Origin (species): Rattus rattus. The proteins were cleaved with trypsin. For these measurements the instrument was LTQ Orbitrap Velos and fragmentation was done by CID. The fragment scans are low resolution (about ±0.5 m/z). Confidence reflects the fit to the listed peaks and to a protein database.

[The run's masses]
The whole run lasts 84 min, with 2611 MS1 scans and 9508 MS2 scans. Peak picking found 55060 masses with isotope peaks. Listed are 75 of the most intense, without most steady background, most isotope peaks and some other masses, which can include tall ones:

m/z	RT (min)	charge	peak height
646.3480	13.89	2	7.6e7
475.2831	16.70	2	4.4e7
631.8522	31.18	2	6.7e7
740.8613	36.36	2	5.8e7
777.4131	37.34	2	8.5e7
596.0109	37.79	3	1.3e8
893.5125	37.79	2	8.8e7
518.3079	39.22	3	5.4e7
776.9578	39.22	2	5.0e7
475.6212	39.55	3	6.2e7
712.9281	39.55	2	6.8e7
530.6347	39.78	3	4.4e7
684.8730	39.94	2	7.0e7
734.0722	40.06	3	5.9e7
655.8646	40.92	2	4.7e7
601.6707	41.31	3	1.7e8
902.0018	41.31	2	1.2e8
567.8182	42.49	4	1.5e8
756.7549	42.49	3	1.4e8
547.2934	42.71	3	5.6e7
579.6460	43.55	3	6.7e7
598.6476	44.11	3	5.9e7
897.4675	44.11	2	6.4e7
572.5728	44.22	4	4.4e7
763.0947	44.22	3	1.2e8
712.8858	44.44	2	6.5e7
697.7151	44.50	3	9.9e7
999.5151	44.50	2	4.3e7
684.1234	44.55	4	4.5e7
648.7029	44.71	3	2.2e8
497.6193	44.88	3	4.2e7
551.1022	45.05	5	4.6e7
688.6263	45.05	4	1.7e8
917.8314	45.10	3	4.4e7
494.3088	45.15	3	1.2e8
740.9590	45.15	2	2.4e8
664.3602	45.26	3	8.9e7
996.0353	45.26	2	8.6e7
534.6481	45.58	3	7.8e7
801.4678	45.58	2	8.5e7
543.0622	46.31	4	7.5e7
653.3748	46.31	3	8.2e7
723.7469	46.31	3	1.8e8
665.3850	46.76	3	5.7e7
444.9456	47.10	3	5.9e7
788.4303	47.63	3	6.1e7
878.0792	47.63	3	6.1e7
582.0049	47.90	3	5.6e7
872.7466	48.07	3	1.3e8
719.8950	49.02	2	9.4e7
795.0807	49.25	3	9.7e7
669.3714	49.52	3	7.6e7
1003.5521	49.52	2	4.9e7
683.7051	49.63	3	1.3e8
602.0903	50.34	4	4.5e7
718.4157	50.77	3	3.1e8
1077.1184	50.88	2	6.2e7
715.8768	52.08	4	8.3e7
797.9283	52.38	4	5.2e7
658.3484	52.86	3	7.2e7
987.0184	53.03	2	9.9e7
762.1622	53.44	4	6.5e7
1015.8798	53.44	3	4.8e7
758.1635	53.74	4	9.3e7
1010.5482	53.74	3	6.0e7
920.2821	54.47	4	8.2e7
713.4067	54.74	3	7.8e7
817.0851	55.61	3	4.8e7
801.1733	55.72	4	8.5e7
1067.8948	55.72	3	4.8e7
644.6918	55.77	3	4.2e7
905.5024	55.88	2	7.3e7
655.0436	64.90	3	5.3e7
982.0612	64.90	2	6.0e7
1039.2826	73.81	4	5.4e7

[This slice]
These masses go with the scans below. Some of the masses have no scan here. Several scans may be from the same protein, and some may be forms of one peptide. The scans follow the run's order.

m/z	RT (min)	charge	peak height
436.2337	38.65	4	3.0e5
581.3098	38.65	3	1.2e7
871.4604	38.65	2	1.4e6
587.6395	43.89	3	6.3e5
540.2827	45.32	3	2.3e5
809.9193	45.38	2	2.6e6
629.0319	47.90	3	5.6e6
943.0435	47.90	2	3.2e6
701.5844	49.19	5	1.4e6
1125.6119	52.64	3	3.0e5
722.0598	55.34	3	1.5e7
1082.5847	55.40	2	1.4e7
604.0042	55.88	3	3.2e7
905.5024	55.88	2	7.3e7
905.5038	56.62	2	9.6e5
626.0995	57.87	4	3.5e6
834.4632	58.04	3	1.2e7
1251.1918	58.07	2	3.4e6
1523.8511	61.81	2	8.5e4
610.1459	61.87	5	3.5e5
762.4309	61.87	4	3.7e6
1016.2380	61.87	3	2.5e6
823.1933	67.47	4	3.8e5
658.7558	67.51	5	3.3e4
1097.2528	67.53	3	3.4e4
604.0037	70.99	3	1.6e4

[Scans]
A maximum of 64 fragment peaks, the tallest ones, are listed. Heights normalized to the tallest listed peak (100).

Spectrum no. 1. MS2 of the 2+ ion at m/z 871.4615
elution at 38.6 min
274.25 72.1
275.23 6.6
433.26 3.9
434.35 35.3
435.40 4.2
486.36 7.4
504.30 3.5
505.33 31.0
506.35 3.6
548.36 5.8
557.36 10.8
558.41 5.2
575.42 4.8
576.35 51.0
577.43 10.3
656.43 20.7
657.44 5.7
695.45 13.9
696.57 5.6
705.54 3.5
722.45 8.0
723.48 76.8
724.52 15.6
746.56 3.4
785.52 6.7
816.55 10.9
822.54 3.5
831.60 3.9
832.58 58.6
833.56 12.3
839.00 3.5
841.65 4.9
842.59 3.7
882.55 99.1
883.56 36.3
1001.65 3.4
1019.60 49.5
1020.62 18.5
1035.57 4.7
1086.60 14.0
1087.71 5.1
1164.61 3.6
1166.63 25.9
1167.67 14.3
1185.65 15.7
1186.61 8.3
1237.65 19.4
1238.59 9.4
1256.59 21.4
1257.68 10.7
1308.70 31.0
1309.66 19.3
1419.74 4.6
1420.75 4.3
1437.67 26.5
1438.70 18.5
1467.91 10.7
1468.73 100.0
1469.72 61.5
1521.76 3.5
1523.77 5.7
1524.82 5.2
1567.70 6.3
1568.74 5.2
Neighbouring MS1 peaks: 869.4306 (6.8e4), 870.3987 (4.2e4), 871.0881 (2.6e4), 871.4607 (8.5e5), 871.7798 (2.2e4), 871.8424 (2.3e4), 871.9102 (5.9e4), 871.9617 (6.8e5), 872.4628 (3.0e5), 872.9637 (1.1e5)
Assignments: 274.25 (y2), 486.36 (y4), 557.36 (y5), 656.43 (y6), 785.52 (y7), 882.55 (y8), 1019.60 (y9), 1166.63 (y10), 1237.65 (y11), 1308.70 (y12), 434.35 (b1), 505.33 (b2), 576.35 (b3), 723.48 (b4), 1086.60 (b7), 1185.65 (b8), 1256.59 (b9), 1468.73 (b11), 1567.70 (b12), 1001.65 (y9-H2O), 705.54 (b4-H2O), 548.36 (a3), 695.45 (a4), 832.58 (a5), 435.40 (b1 M+1), 506.35 (b2 M+1), 577.43 (b3 M+1), 657.44 (y6 M+1), 724.52 (b4 M+1), 883.56 (y8 M+1), 1020.62 (y9 M+1), 1087.71 (b7 M+1), 1186.61 (b8 M+1), 1238.59 (y11 M+1), 1257.68 (b9 M+1), 1309.66 (y12 M+1), 1469.72 (b11 M+1), 1568.74 (b12 M+1)
Candidate: (itraq8)-EAAFHPEVAPDVR, 99%

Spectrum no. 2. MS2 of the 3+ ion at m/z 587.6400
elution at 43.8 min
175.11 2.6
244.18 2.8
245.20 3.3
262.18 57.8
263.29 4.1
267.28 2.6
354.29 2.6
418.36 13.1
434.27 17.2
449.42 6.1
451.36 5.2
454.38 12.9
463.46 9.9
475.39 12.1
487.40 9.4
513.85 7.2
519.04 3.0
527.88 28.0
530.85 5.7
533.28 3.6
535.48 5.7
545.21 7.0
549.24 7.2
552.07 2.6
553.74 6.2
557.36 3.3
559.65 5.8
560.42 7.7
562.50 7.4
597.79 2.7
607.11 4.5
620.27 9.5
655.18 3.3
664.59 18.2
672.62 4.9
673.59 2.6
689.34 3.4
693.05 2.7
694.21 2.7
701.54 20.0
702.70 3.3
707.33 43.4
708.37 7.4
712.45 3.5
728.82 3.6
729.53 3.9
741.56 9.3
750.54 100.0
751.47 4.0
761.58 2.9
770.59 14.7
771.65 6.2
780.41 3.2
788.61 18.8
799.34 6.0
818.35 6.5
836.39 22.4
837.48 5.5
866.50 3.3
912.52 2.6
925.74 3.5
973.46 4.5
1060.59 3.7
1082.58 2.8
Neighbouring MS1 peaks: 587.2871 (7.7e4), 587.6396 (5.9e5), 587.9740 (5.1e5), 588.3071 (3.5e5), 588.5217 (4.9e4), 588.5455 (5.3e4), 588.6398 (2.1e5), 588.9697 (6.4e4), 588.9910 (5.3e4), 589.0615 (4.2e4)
Assignments: 175.11 (y1), 262.18 (y2), 434.27 (y4), 549.24 (y5), 620.27 (y6), 707.33 (y7), 836.39 (y8), 973.46 (y9), 487.40 (y9++), 1060.59 (y10), 530.85 (y10++), 418.36 (b1), 475.39 (b2), 701.54 (b4), 788.61 (b5), 925.74 (b6), 463.46 (b6++), 527.88 (b7++), 664.59 (b10++), 693.05 (b11++), 750.54 (b12++), 244.18 (y2-H2O), 245.20 (y2-NH3), 689.34 (y7-H2O), 818.35 (y8-H2O), 770.59 (b5-H2O), 454.38 (b6-H2O++), 741.56 (b12-H2O++), 560.42 (a3), 702.70 (b4 M+1), 708.37 (y7 M+1), 771.65 (b5-H2O M+1), 837.48 (y8 M+1)
Candidate: (itraq8)-LGLLSHESADGDSR, 99%

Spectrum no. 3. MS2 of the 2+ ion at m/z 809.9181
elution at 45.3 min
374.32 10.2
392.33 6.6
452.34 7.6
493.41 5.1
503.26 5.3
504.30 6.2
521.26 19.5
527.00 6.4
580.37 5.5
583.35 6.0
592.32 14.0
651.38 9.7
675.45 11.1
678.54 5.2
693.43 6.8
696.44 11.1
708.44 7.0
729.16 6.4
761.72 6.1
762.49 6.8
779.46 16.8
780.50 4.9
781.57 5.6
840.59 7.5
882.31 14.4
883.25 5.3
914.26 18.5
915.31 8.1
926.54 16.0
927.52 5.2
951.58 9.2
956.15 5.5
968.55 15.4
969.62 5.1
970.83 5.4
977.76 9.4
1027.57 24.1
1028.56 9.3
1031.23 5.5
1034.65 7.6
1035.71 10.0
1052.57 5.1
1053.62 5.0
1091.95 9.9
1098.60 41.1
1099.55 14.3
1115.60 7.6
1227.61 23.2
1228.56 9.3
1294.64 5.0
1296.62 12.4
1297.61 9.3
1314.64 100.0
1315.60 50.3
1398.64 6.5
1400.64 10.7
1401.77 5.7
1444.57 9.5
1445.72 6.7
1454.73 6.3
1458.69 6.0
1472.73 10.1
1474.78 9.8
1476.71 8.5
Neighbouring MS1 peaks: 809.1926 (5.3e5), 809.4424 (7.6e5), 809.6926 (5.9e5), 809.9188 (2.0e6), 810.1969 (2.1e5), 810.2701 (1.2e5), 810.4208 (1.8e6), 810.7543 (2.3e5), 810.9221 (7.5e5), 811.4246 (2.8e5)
Assignments: 504.30 (y4), 651.38 (y5), 779.46 (y6), 926.54 (y7), 1027.57 (y8), 1098.60 (y9), 1227.61 (y10), 392.33 (b1), 521.26 (b2), 592.32 (b3), 693.43 (b4), 840.59 (b5), 968.55 (b6), 1115.60 (b7), 762.49 (y6-NH3), 503.26 (b2-H2O), 675.45 (b4-H2O), 951.58 (b6-NH3), 493.41 (a2), 780.50 (y6 M+1), 927.52 (y7 M+1), 969.62 (b6 M+1), 1028.56 (y8 M+1), 1099.55 (y9 M+1), 1228.56 (y10 M+1)
Candidate: (itraq8)-SEATFQFTVER, 99%

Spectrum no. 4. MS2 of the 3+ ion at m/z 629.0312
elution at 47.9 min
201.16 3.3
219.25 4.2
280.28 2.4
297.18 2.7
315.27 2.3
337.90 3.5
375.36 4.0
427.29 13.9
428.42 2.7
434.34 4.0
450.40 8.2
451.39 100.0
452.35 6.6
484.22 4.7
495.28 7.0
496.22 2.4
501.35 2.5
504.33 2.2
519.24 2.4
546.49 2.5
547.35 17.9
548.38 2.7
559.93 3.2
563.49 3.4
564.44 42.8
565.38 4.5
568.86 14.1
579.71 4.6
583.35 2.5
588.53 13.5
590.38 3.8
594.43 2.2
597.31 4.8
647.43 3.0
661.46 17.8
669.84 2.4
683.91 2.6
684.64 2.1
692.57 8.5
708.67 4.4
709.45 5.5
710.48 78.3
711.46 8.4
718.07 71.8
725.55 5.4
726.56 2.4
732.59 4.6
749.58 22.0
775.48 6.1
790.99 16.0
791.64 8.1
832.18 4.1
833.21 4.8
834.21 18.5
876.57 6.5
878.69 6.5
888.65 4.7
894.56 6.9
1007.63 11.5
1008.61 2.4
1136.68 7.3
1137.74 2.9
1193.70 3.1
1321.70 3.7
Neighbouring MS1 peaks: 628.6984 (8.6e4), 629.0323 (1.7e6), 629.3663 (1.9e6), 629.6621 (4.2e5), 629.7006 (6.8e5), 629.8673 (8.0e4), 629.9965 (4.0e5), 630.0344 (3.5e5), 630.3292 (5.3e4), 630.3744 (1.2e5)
Assignments: 451.39 (y1), 564.44 (y2), 692.57 (y3), 749.58 (y4), 375.36 (y4++), 878.69 (y5), 547.35 (b2), 710.48 (b3), 894.56 (b5), 1007.63 (b6), 504.33 (b6++), 1136.68 (b7), 568.86 (b7++), 1193.70 (b8), 1321.70 (b9), 718.07 (b10++), 546.49 (y2-H2O), 732.59 (y4-NH3), 876.57 (b5-H2O), 559.93 (b7-H2O++), 588.53 (y8++ or b8-H2O++), 452.35 (y1 M+1), 548.38 (b2 M+1), 565.38 (y2 M+1), 711.46 (b3 M+1), 1008.61 (b6 M+1), 1137.74 (b7 M+1)
Candidate: (itraq8)-ELYPSLEGQLK(itraq8), 99%

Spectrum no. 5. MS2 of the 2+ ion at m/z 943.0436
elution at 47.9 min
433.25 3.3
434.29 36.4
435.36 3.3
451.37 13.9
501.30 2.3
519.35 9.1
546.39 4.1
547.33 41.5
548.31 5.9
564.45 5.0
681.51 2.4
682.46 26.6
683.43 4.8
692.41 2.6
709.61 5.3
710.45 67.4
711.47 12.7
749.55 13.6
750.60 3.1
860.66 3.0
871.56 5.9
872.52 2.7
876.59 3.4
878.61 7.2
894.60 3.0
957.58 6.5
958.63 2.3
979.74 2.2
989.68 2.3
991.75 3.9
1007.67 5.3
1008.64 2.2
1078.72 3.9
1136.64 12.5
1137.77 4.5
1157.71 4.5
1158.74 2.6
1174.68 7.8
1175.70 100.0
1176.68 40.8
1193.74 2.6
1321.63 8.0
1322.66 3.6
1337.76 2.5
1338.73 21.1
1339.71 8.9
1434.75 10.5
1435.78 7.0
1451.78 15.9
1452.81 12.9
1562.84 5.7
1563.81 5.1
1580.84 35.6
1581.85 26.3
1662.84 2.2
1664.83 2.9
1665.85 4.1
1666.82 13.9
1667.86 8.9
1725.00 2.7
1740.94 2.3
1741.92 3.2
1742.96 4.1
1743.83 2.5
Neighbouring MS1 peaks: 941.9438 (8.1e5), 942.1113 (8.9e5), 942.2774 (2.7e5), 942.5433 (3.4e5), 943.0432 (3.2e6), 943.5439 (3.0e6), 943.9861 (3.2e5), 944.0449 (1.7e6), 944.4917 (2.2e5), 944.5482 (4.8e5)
Same neutral mass as scan 4, at another charge and at about the same time. The peaks in common include scan 4's b6, b7, b8, b9, y1, y2, y4 and y5.
Assignments: 451.37 (y1), 564.45 (y2), 749.55 (y4), 878.61 (y5), 991.75 (y6), 1078.72 (y7), 1175.70 (y8), 1338.73 (y9), 1451.78 (y10), 434.29 (b1), 547.33 (b2), 710.45 (b3), 894.60 (b5), 1007.67 (b6), 1136.64 (b7), 1193.74 (b8), 1321.63 (b9), 1434.75 (b10), 433.25 (y1-H2O), 546.39 (y2-H2O), 860.66 (y5-H2O), 1157.71 (y8-H2O), 876.59 (b5-H2O), 989.68 (b6-H2O), 519.35 (a2), 682.46 (a3), 435.36 (b1 M+1), 548.31 (b2 M+1), 711.47 (b3 M+1), 750.60 (y4 M+1), 1008.64 (b6 M+1), 1137.77 (b7 M+1), 1176.68 (y8 M+1), 1322.66 (b9 M+1), 1339.71 (y9 M+1), 1435.78 (b10 M+1), 1452.81 (y10 M+1)
Candidate: (itraq8)-ELYPSLEGQLK(itraq8), 99%

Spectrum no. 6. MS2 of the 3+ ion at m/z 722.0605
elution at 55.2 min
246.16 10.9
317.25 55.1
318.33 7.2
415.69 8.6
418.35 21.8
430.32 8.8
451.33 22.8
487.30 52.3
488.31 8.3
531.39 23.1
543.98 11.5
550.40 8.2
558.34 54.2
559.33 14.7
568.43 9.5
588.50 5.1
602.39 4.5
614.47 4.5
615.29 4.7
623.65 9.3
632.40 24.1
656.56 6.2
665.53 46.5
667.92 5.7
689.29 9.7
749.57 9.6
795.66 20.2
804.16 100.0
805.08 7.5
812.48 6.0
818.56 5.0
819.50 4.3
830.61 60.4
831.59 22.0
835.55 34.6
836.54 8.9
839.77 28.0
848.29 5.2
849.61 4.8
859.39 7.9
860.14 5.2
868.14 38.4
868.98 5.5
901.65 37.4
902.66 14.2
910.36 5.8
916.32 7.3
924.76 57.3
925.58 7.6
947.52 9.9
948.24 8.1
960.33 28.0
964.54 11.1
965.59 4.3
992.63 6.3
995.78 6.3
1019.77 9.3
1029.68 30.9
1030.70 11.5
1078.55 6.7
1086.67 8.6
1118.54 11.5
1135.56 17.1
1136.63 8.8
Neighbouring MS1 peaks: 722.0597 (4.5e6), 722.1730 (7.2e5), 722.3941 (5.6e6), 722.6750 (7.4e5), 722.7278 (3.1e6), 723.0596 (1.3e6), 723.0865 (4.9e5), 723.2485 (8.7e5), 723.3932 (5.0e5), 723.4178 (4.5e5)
Assignments: 246.16 (y2), 317.25 (y3), 430.32 (y4), 487.30 (y5), 558.34 (y6), 835.55 (y8), 964.54 (y9), 1078.55 (y10), 1135.56 (y11), 568.43 (y11++), 632.40 (y12++), 667.92 (y13++), 418.35 (b1), 531.39 (b2), 588.50 (b3), 830.61 (b5), 901.65 (b6), 451.33 (b6++), 1029.68 (b7), 1086.67 (b8), 543.98 (b8++), 665.53 (b10++), 804.16 (b12++), 839.77 (b13++), 868.14 (b14++), 924.76 (b15++), 960.33 (b16++), 995.78 (b17++), 818.56 (y8-NH3), 947.52 (y9-NH3), 1118.54 (y11-NH3), 812.48 (b5-H2O), 656.56 (b10-H2O++), 488.31 (y5 M+1), 559.33 (y6 M+1), 831.59 (b5 M+1), 836.54 (y8 M+1), 902.66 (b6 M+1), 965.59 (y9 M+1), 1030.70 (b7 M+1), 1136.63 (y11 M+1)
Candidate: (itraq8)-LLGEIAQGNENYAGIAAR, 99%

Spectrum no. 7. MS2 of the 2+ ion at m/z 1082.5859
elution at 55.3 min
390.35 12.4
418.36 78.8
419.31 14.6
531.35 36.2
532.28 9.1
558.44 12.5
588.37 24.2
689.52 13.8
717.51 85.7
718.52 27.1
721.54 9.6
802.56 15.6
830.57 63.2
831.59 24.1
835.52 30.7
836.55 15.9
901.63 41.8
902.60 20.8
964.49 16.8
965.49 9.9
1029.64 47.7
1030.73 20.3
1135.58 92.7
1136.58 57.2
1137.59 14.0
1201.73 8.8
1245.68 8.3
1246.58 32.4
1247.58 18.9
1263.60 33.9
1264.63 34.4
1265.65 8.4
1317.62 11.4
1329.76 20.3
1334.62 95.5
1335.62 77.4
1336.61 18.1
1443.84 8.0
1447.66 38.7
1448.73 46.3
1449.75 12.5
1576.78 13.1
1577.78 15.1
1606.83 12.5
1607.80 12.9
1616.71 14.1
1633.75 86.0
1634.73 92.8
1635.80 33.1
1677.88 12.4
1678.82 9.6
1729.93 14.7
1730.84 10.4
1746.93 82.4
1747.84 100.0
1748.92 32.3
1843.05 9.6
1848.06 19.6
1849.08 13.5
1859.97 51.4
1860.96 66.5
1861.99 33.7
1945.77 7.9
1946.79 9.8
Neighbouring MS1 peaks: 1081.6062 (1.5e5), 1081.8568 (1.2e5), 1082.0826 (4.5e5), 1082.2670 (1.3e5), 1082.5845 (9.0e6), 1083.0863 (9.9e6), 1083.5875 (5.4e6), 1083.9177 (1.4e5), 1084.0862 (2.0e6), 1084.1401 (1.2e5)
Same neutral mass as scan 6, in a different charge state and at about the same time. Recurring here: scan 6's b3, b5, b6, b7, y6, y8, y9 and y11.
Assignments: 558.44 (y6), 721.54 (y7), 835.52 (y8), 964.49 (y9), 1135.58 (y11), 1263.60 (y12), 1334.62 (y13), 1447.66 (y14), 1576.78 (y15), 1633.75 (y16), 1746.93 (y17), 418.36 (b1), 531.35 (b2), 588.37 (b3), 717.51 (b4), 830.57 (b5), 901.63 (b6), 1029.64 (b7), 1329.76 (b10), 1443.84 (b11), 1606.83 (b12), 1677.88 (b13), 1848.06 (b15), 1245.68 (y12-H2O), 1246.58 (y12-NH3), 1317.62 (y13-NH3), 1616.71 (y16-NH3), 1729.93 (y17-NH3), 390.35 (a1), 689.52 (a4), 802.56 (a5), 419.31 (b1 M+1), 532.28 (b2 M+1), 718.52 (b4 M+1), 831.59 (b5 M+1), 836.55 (y8 M+1), 902.60 (b6 M+1), 965.49 (y9 M+1), 1030.73 (b7 M+1), 1136.58 (y11 M+1), 1247.58 (y12-NH3 M+1), 1335.62 (y13 M+1), 1577.78 (y15 M+1), 1607.80 (b12 M+1), 1634.73 (y16 M+1), 1678.82 (b13 M+1), 1730.84 (y17-NH3 M+1), 1747.84 (y17 M+1), 1849.08 (b15 M+1)
Candidate: (itraq8)-LLGEIAQGNENYAGIAAR, 99%

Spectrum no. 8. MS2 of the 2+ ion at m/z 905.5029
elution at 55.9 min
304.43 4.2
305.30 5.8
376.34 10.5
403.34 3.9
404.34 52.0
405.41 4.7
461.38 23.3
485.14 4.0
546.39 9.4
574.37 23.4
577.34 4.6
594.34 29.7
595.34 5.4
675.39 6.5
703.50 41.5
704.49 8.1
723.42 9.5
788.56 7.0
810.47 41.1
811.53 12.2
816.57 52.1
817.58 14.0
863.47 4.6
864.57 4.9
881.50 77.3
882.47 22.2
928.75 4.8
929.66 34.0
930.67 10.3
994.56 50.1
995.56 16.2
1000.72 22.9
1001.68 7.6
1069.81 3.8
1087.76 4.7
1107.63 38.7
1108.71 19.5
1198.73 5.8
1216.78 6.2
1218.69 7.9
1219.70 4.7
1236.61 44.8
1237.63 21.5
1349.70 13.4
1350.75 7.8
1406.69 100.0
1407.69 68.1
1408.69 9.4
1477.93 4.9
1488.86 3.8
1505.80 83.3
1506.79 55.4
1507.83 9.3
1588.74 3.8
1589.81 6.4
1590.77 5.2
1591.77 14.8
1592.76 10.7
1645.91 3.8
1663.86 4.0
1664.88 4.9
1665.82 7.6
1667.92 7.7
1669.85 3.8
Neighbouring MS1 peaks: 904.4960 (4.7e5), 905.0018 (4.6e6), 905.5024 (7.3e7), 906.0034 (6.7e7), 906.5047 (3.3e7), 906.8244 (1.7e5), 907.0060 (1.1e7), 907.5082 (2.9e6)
Assignments: 594.34 (y5), 723.42 (y6), 810.47 (y7), 881.50 (y8), 994.56 (y9), 1107.63 (y10), 1236.61 (y11), 1349.70 (y12), 1406.69 (y13), 404.34 (b1), 461.38 (b2), 574.37 (b3), 703.50 (b4), 816.57 (b5), 929.66 (b6), 1000.72 (b7), 1087.76 (b8), 1216.78 (b9), 1477.93 (b11), 577.34 (y5-NH3), 863.47 (y8-H2O), 864.57 (y8-NH3), 1218.69 (y11-H2O), 1069.81 (b8-H2O), 1198.73 (b9-H2O), 376.34 (a1), 546.39 (a3), 788.56 (a5), 405.41 (b1 M+1), 595.34 (y5 M+1), 704.49 (b4 M+1), 811.53 (y7 M+1), 817.58 (b5 M+1), 882.47 (y8 M+1), 930.67 (b6 M+1), 995.56 (y9 M+1), 1001.68 (b7 M+1), 1108.71 (y10 M+1), 1237.63 (y11 M+1), 1350.75 (y12 M+1), 1407.69 (y13 M+1)
Candidate: (itraq8)-VGLELIASENFASR, 99%

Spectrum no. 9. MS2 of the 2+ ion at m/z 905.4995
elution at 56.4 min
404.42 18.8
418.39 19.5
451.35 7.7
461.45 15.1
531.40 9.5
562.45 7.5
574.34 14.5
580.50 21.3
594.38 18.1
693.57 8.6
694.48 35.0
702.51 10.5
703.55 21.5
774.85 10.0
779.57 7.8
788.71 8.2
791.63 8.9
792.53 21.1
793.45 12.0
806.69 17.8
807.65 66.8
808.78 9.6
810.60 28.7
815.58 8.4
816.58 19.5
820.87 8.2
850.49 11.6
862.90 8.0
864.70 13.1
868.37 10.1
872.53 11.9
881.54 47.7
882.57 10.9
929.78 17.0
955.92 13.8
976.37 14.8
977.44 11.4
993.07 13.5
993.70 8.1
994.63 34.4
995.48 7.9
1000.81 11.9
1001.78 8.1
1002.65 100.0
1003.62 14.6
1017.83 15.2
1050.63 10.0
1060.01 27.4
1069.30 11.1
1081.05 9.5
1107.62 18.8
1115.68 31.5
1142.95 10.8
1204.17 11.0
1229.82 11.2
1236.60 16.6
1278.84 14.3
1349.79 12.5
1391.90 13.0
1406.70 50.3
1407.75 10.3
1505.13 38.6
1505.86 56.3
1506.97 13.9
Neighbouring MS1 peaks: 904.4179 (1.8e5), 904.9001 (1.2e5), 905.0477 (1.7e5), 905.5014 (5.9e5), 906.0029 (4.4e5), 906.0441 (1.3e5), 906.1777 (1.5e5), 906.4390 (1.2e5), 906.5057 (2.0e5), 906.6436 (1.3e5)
The same precursor as scan 8. Shared peaks include scan 8's y5, y7, y8, y9, y10, y11, y12 and y13.
Assignments: 594.38 (y5), 810.60 (y7), 881.54 (y8), 994.63 (y9), 1107.62 (y10), 1236.60 (y11), 1349.79 (y12), 1406.70 (y13), 404.42 (b1), 461.45 (b2), 703.55 (b4), 816.58 (b5), 929.78 (b6), 1000.81 (b7), 792.53 (y7-H2O), 788.71 (a5), 882.57 (y8 M+1), 995.48 (y9 M+1), 1001.78 (b7 M+1), 1407.75 (y13 M+1)
Candidate: (itraq8)-VGLELIASENFASR, 99%

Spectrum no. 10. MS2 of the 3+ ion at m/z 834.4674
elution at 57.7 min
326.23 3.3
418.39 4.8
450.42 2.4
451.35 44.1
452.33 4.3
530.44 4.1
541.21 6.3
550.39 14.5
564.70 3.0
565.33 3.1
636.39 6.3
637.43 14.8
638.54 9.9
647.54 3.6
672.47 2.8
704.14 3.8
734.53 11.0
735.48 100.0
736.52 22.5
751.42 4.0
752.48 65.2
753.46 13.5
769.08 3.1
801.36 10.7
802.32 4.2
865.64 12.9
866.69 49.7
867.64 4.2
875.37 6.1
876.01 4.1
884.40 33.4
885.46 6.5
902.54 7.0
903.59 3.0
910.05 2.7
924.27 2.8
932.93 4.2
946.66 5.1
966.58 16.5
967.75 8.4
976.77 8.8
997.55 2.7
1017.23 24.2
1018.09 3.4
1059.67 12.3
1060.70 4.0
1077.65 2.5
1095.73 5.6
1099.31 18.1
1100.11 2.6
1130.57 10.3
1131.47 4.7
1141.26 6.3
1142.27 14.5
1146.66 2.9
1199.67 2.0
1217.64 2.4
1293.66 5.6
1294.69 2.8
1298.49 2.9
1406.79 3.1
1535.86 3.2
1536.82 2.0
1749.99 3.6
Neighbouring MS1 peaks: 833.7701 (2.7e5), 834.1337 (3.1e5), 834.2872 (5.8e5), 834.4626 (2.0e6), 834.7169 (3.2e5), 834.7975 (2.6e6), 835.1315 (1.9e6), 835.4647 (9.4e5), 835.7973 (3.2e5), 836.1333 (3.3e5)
Assignments: 451.35 (y1), 550.39 (y2), 637.43 (y3), 752.48 (y4), 865.64 (y5), 966.58 (y6), 1095.73 (y7), 884.40 (y13++), 418.39 (b1), 565.33 (b2), 636.39 (b3), 735.48 (b4), 946.66 (b6), 1059.67 (b7), 1146.66 (b8), 1293.66 (b9), 647.54 (b9++), 1406.79 (b10), 704.14 (b10++), 1535.86 (b11), 1749.99 (b13), 932.93 (b14++), 976.77 (b15++), 734.53 (y4-H2O), 1077.65 (y7-H2O), 866.69 (b13-H2O++), 1017.23 (b16-H2O++), 452.33 (y1 M+1), 736.52 (b4 M+1), 753.46 (y4 M+1), 967.75 (y6 M+1), 1060.70 (b7 M+1), 1294.69 (b9 M+1), 1536.82 (b11 M+1)
Candidate: (itraq8)-LM(ox)AVPNLSM(ox)LETIDSVK(itraq8), 99%

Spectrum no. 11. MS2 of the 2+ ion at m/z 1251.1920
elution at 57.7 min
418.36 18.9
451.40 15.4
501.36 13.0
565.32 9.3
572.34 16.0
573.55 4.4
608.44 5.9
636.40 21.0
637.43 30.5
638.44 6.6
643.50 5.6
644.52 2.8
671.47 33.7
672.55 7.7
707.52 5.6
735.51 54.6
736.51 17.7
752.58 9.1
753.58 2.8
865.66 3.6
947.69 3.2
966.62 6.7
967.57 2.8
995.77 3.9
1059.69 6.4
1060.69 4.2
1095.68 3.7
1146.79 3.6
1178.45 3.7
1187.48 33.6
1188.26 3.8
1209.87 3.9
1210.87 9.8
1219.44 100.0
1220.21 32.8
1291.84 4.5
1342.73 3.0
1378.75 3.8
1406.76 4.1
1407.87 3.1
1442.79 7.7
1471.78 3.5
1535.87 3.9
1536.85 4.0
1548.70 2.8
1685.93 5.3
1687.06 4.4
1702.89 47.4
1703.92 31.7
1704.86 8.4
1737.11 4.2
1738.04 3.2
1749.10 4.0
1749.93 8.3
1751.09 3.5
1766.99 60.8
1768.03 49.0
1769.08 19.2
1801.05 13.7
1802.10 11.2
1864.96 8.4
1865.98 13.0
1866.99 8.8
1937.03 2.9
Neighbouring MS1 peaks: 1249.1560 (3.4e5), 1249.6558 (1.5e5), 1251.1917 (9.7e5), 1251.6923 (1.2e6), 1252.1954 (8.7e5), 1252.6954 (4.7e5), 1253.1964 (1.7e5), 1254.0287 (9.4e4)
Same neutral mass as scan 10, at another charge and at about the same time. The peaks in common include scan 10's b11, b13, y1, y3, y4, y5, y6 and y7.
Assignments: 451.40 (y1), 637.43 (y3), 752.58 (y4), 865.66 (y5), 966.62 (y6), 1095.68 (y7), 1442.79 (y10), 1766.99 (y13), 1865.98 (y14), 1937.03 (y15), 418.36 (b1), 565.32 (b2), 636.40 (b3), 735.51 (b4), 1059.69 (b7), 1146.79 (b8), 1406.76 (b10), 1535.87 (b11), 1749.93 (b13), 1864.96 (b14), 1749.10 (y13-H2O), 608.44 (a3), 707.52 (a4), 1378.75 (a10), 638.44 (y3 M+1), 736.51 (b4 M+1), 753.58 (y4 M+1), 967.57 (y6 M+1), 1060.69 (b7 M+1), 1407.87 (b10 M+1), 1536.85 (b11 M+1), 1751.09 (b13 M+1), 1768.03 (y13 M+1), 1866.99 (y14 M+1)
Candidate: (itraq8)-LM(ox)AVPNLSM(ox)LETIDSVK(itraq8), 99%

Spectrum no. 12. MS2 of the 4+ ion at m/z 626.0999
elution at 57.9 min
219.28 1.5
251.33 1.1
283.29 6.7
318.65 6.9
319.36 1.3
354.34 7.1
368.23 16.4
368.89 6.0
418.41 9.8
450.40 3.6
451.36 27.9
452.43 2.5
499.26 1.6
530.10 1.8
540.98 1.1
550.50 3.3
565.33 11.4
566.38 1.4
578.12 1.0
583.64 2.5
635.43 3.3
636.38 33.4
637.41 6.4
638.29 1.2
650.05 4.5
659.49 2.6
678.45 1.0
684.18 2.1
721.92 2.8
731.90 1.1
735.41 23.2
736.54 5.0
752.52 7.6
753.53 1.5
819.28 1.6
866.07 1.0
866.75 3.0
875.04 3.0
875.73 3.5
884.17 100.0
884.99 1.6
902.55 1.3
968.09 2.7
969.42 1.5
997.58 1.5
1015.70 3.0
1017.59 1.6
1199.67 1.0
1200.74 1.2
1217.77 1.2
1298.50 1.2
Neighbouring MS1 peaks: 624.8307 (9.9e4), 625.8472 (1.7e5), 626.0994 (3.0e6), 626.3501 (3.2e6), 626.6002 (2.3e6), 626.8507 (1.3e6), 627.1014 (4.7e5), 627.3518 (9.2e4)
Same neutral mass as scan 11, in a different charge state and at about the same time. The peaks in common include that scan's b1, b2, b3, y1 and y4.
Assignments: 451.36 (y1), 550.50 (y2), 752.52 (y4), 721.92 (y10++), 884.17 (y13++), 418.41 (b1), 565.33 (b2), 283.29 (b2++), 636.38 (b3), 368.23 (b4++), 875.04 (y13-H2O++), 735.41 (b4 or y4-NH3), 452.43 (y1 M+1), 566.38 (b2 M+1), 753.53 (y4 M+1)
Candidate: (itraq8)-LM(ox)AVPNLSM(ox)LETIDSVK(itraq8), 99%

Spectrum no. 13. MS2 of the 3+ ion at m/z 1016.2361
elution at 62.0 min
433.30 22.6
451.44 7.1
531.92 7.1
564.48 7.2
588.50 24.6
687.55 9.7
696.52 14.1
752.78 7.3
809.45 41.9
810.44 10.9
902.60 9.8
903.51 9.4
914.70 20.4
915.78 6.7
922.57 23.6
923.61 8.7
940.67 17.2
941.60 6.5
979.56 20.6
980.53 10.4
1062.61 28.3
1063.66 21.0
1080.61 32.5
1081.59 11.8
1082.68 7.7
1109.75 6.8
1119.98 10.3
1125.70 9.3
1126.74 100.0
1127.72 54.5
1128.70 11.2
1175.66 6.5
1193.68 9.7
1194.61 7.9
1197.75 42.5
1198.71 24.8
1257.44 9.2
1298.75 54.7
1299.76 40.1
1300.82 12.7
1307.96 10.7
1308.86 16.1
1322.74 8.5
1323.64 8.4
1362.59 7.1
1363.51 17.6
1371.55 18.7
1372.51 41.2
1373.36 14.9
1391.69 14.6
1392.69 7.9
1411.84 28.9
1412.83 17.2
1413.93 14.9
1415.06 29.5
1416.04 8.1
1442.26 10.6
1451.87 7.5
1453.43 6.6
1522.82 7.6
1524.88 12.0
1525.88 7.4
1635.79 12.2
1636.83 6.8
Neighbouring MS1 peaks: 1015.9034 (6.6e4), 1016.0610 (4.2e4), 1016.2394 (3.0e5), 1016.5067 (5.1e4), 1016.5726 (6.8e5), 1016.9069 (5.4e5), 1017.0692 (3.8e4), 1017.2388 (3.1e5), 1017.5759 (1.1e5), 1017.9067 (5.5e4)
Assignments: 914.70 (y5), 1126.74 (y7), 1197.75 (y8), 1298.75 (y9), 1411.84 (y10), 1524.88 (y11), 1119.98 (y18++), 1257.44 (y20++), 1307.96 (y21++), 433.30 (b1), 809.45 (b4), 922.57 (b5), 979.56 (b6), 1080.61 (b7), 1193.68 (b8), 1322.74 (b9), 1522.82 (b11), 1635.79 (b12), 1109.75 (y7-NH3), 1062.61 (b7-H2O), 1175.66 (b8-H2O), 1391.69 (b10-H2O), 810.44 (b4 M+1), 915.78 (y5 M+1), 923.61 (b5 M+1), 980.53 (b6 M+1), 1063.66 (b7-H2O M+1), 1081.59 (b7 M+1), 1127.72 (y7 M+1), 1194.61 (b8 M+1), 1198.71 (y8 M+1), 1299.76 (y9 M+1), 1323.64 (b9 M+1), 1412.83 (y10 M+1), 1525.88 (y11 M+1), 1636.83 (b12 M+1)
Candidate: (itraq8)-QTC(cam)DLGTLESLLLTAPDRPK(itraq8)PL, 99%

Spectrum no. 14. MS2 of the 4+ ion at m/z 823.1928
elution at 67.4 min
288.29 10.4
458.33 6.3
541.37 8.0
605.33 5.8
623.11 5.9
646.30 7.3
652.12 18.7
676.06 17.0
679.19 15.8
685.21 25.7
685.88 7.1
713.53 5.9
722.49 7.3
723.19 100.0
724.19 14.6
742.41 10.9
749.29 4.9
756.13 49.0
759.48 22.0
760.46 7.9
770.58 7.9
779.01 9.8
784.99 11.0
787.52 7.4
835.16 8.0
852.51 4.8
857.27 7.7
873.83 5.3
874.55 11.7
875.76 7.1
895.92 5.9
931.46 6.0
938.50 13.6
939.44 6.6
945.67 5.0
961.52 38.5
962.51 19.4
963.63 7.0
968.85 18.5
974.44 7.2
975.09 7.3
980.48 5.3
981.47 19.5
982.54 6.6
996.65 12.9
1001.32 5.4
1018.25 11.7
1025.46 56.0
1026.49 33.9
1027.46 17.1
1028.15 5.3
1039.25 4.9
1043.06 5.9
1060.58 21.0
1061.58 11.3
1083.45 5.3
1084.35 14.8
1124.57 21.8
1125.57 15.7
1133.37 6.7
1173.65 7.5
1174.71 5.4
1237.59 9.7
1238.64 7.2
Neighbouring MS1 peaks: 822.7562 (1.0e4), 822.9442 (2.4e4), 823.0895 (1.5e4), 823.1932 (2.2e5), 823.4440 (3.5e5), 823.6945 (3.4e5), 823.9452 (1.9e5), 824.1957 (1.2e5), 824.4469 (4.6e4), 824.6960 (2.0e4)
Assignments: 288.29 (y2), 458.33 (y4), 605.33 (y5), 938.50 (y7), 1025.46 (y8), 1124.57 (y9), 1237.59 (y10), 852.51 (b5), 981.47 (b6), 652.12 (b12+++), 685.21 (b13+++), 1133.37 (b15++), 756.13 (b15+++), 784.99 (b16+++), 1018.25 (b13-H2O++), 723.19 (b14+++ or b4), 968.85 (b20+++ or b12-H2O++), 939.44 (y7 M+1), 982.54 (b6 M+1), 1026.49 (y8 M+1), 1125.57 (y9 M+1), 1238.64 (y10 M+1)
Candidate: (itraq8)-SSEDEELRK(itraq8)LASVLVSDW(diox)M(ox)AVIR, 85%

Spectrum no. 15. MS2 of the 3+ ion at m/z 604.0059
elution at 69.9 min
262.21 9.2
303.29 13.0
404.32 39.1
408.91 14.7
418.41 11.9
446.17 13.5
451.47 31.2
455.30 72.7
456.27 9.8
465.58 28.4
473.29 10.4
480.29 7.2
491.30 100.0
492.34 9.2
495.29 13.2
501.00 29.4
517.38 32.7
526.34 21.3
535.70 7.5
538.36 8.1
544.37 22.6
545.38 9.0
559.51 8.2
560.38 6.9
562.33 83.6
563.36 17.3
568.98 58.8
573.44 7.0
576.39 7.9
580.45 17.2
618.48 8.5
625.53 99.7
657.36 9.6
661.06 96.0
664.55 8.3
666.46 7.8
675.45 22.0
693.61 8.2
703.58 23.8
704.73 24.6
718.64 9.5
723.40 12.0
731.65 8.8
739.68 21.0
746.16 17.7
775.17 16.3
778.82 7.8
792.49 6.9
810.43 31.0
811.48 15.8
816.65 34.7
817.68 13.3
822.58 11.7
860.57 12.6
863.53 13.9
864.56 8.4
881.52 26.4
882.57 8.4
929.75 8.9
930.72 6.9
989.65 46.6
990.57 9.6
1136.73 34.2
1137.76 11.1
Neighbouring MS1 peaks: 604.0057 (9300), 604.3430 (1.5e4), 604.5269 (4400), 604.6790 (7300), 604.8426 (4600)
Same neutral mass as scan 8, at another charge, but 14 min later. The peaks in common include that scan's b1, b4, b5, b6, y6, y7 and y8.
Assignments: 262.21 (y2), 480.29 (y4), 723.40 (y6), 810.43 (y7), 881.52 (y8), 404.32 (b1), 703.58 (b4), 816.65 (b5), 929.75 (b6), 501.00 (b7++), 544.37 (b8++), 739.68 (b11++), 775.17 (b12++), 576.39 (y5-H2O), 792.49 (y7-H2O), 535.70 (b8-H2O++), 675.45 (y12++ or a4), 811.48 (y7 M+1), 817.68 (b5 M+1), 882.57 (y8 M+1)
Candidate: (itraq8)-VGLELIASENFASR, 90%

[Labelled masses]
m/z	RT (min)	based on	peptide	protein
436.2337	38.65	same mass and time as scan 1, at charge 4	(itraq8)-EAAFHPEVAPDVR	Tln1
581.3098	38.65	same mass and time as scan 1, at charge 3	(itraq8)-EAAFHPEVAPDVR	Tln1
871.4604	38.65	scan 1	(itraq8)-EAAFHPEVAPDVR	Tln1
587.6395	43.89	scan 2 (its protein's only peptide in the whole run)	(itraq8)-LGLLSHESADGDSR	Rai14 (rests on one peptide)
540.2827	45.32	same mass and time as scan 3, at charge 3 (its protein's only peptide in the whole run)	(itraq8)-SEATFQFTVER	Usp7 (rests on one peptide)
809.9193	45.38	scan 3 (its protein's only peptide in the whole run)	(itraq8)-SEATFQFTVER	Usp7 (rests on one peptide)
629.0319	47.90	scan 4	(itraq8)-ELYPSLEGQLK(itraq8)	Uggt1
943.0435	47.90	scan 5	(itraq8)-ELYPSLEGQLK(itraq8)	Uggt1
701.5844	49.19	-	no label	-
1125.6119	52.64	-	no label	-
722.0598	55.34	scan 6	(itraq8)-LLGEIAQGNENYAGIAAR	Tln1
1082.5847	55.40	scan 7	(itraq8)-LLGEIAQGNENYAGIAAR	Tln1
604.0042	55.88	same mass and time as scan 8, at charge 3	(itraq8)-VGLELIASENFASR	Shmt1
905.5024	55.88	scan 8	(itraq8)-VGLELIASENFASR	Shmt1
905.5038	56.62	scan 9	(itraq8)-VGLELIASENFASR	Shmt1
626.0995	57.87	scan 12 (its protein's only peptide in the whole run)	(itraq8)-LM(ox)AVPNLSM(ox)LETIDSVK(itraq8)	Plpbp (rests on one peptide)
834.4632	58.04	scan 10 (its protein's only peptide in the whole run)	(itraq8)-LM(ox)AVPNLSM(ox)LETIDSVK(itraq8)	Plpbp (rests on one peptide)
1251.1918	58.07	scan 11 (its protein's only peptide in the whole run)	(itraq8)-LM(ox)AVPNLSM(ox)LETIDSVK(itraq8)	Plpbp (rests on one peptide)
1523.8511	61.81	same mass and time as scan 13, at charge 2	(itraq8)-QTC(cam)DLGTLESLLLTAPDRPK(itraq8)PL	Uggt1
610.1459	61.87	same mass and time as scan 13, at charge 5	(itraq8)-QTC(cam)DLGTLESLLLTAPDRPK(itraq8)PL	Uggt1
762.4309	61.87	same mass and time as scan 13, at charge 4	(itraq8)-QTC(cam)DLGTLESLLLTAPDRPK(itraq8)PL	Uggt1
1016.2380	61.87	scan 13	(itraq8)-QTC(cam)DLGTLESLLLTAPDRPK(itraq8)PL	Uggt1
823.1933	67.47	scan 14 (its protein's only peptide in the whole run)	(itraq8)-SSEDEELRK(itraq8)LASVLVSDW(diox)M(ox)AVIR	Ppp1r10 (rests on one peptide)
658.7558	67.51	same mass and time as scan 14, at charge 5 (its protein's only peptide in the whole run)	(itraq8)-SSEDEELRK(itraq8)LASVLVSDW(diox)M(ox)AVIR	Ppp1r10 (rests on one peptide)
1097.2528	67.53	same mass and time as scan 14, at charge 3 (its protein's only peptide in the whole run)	(itraq8)-SSEDEELRK(itraq8)LASVLVSDW(diox)M(ox)AVIR	Ppp1r10 (rests on one peptide)
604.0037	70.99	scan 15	(itraq8)-VGLELIASENFASR	Shmt1

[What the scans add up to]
- Scans 1, 6 and 7: 2 peptides of Talin 1 (Tln1, G3V852, Rattus norvegicus). These scans cover residues 1154-1171 and 2270-2282 of its 2590 residues.
- Scans 4, 5 and 13: 2 peptides of UDP-glucose:glycoprotein glucosyltransferase 1 (Uggt1, Q9JLA3, Rattus norvegicus). These scans cover residues 157-178 and 292-302 of its 1551 residues.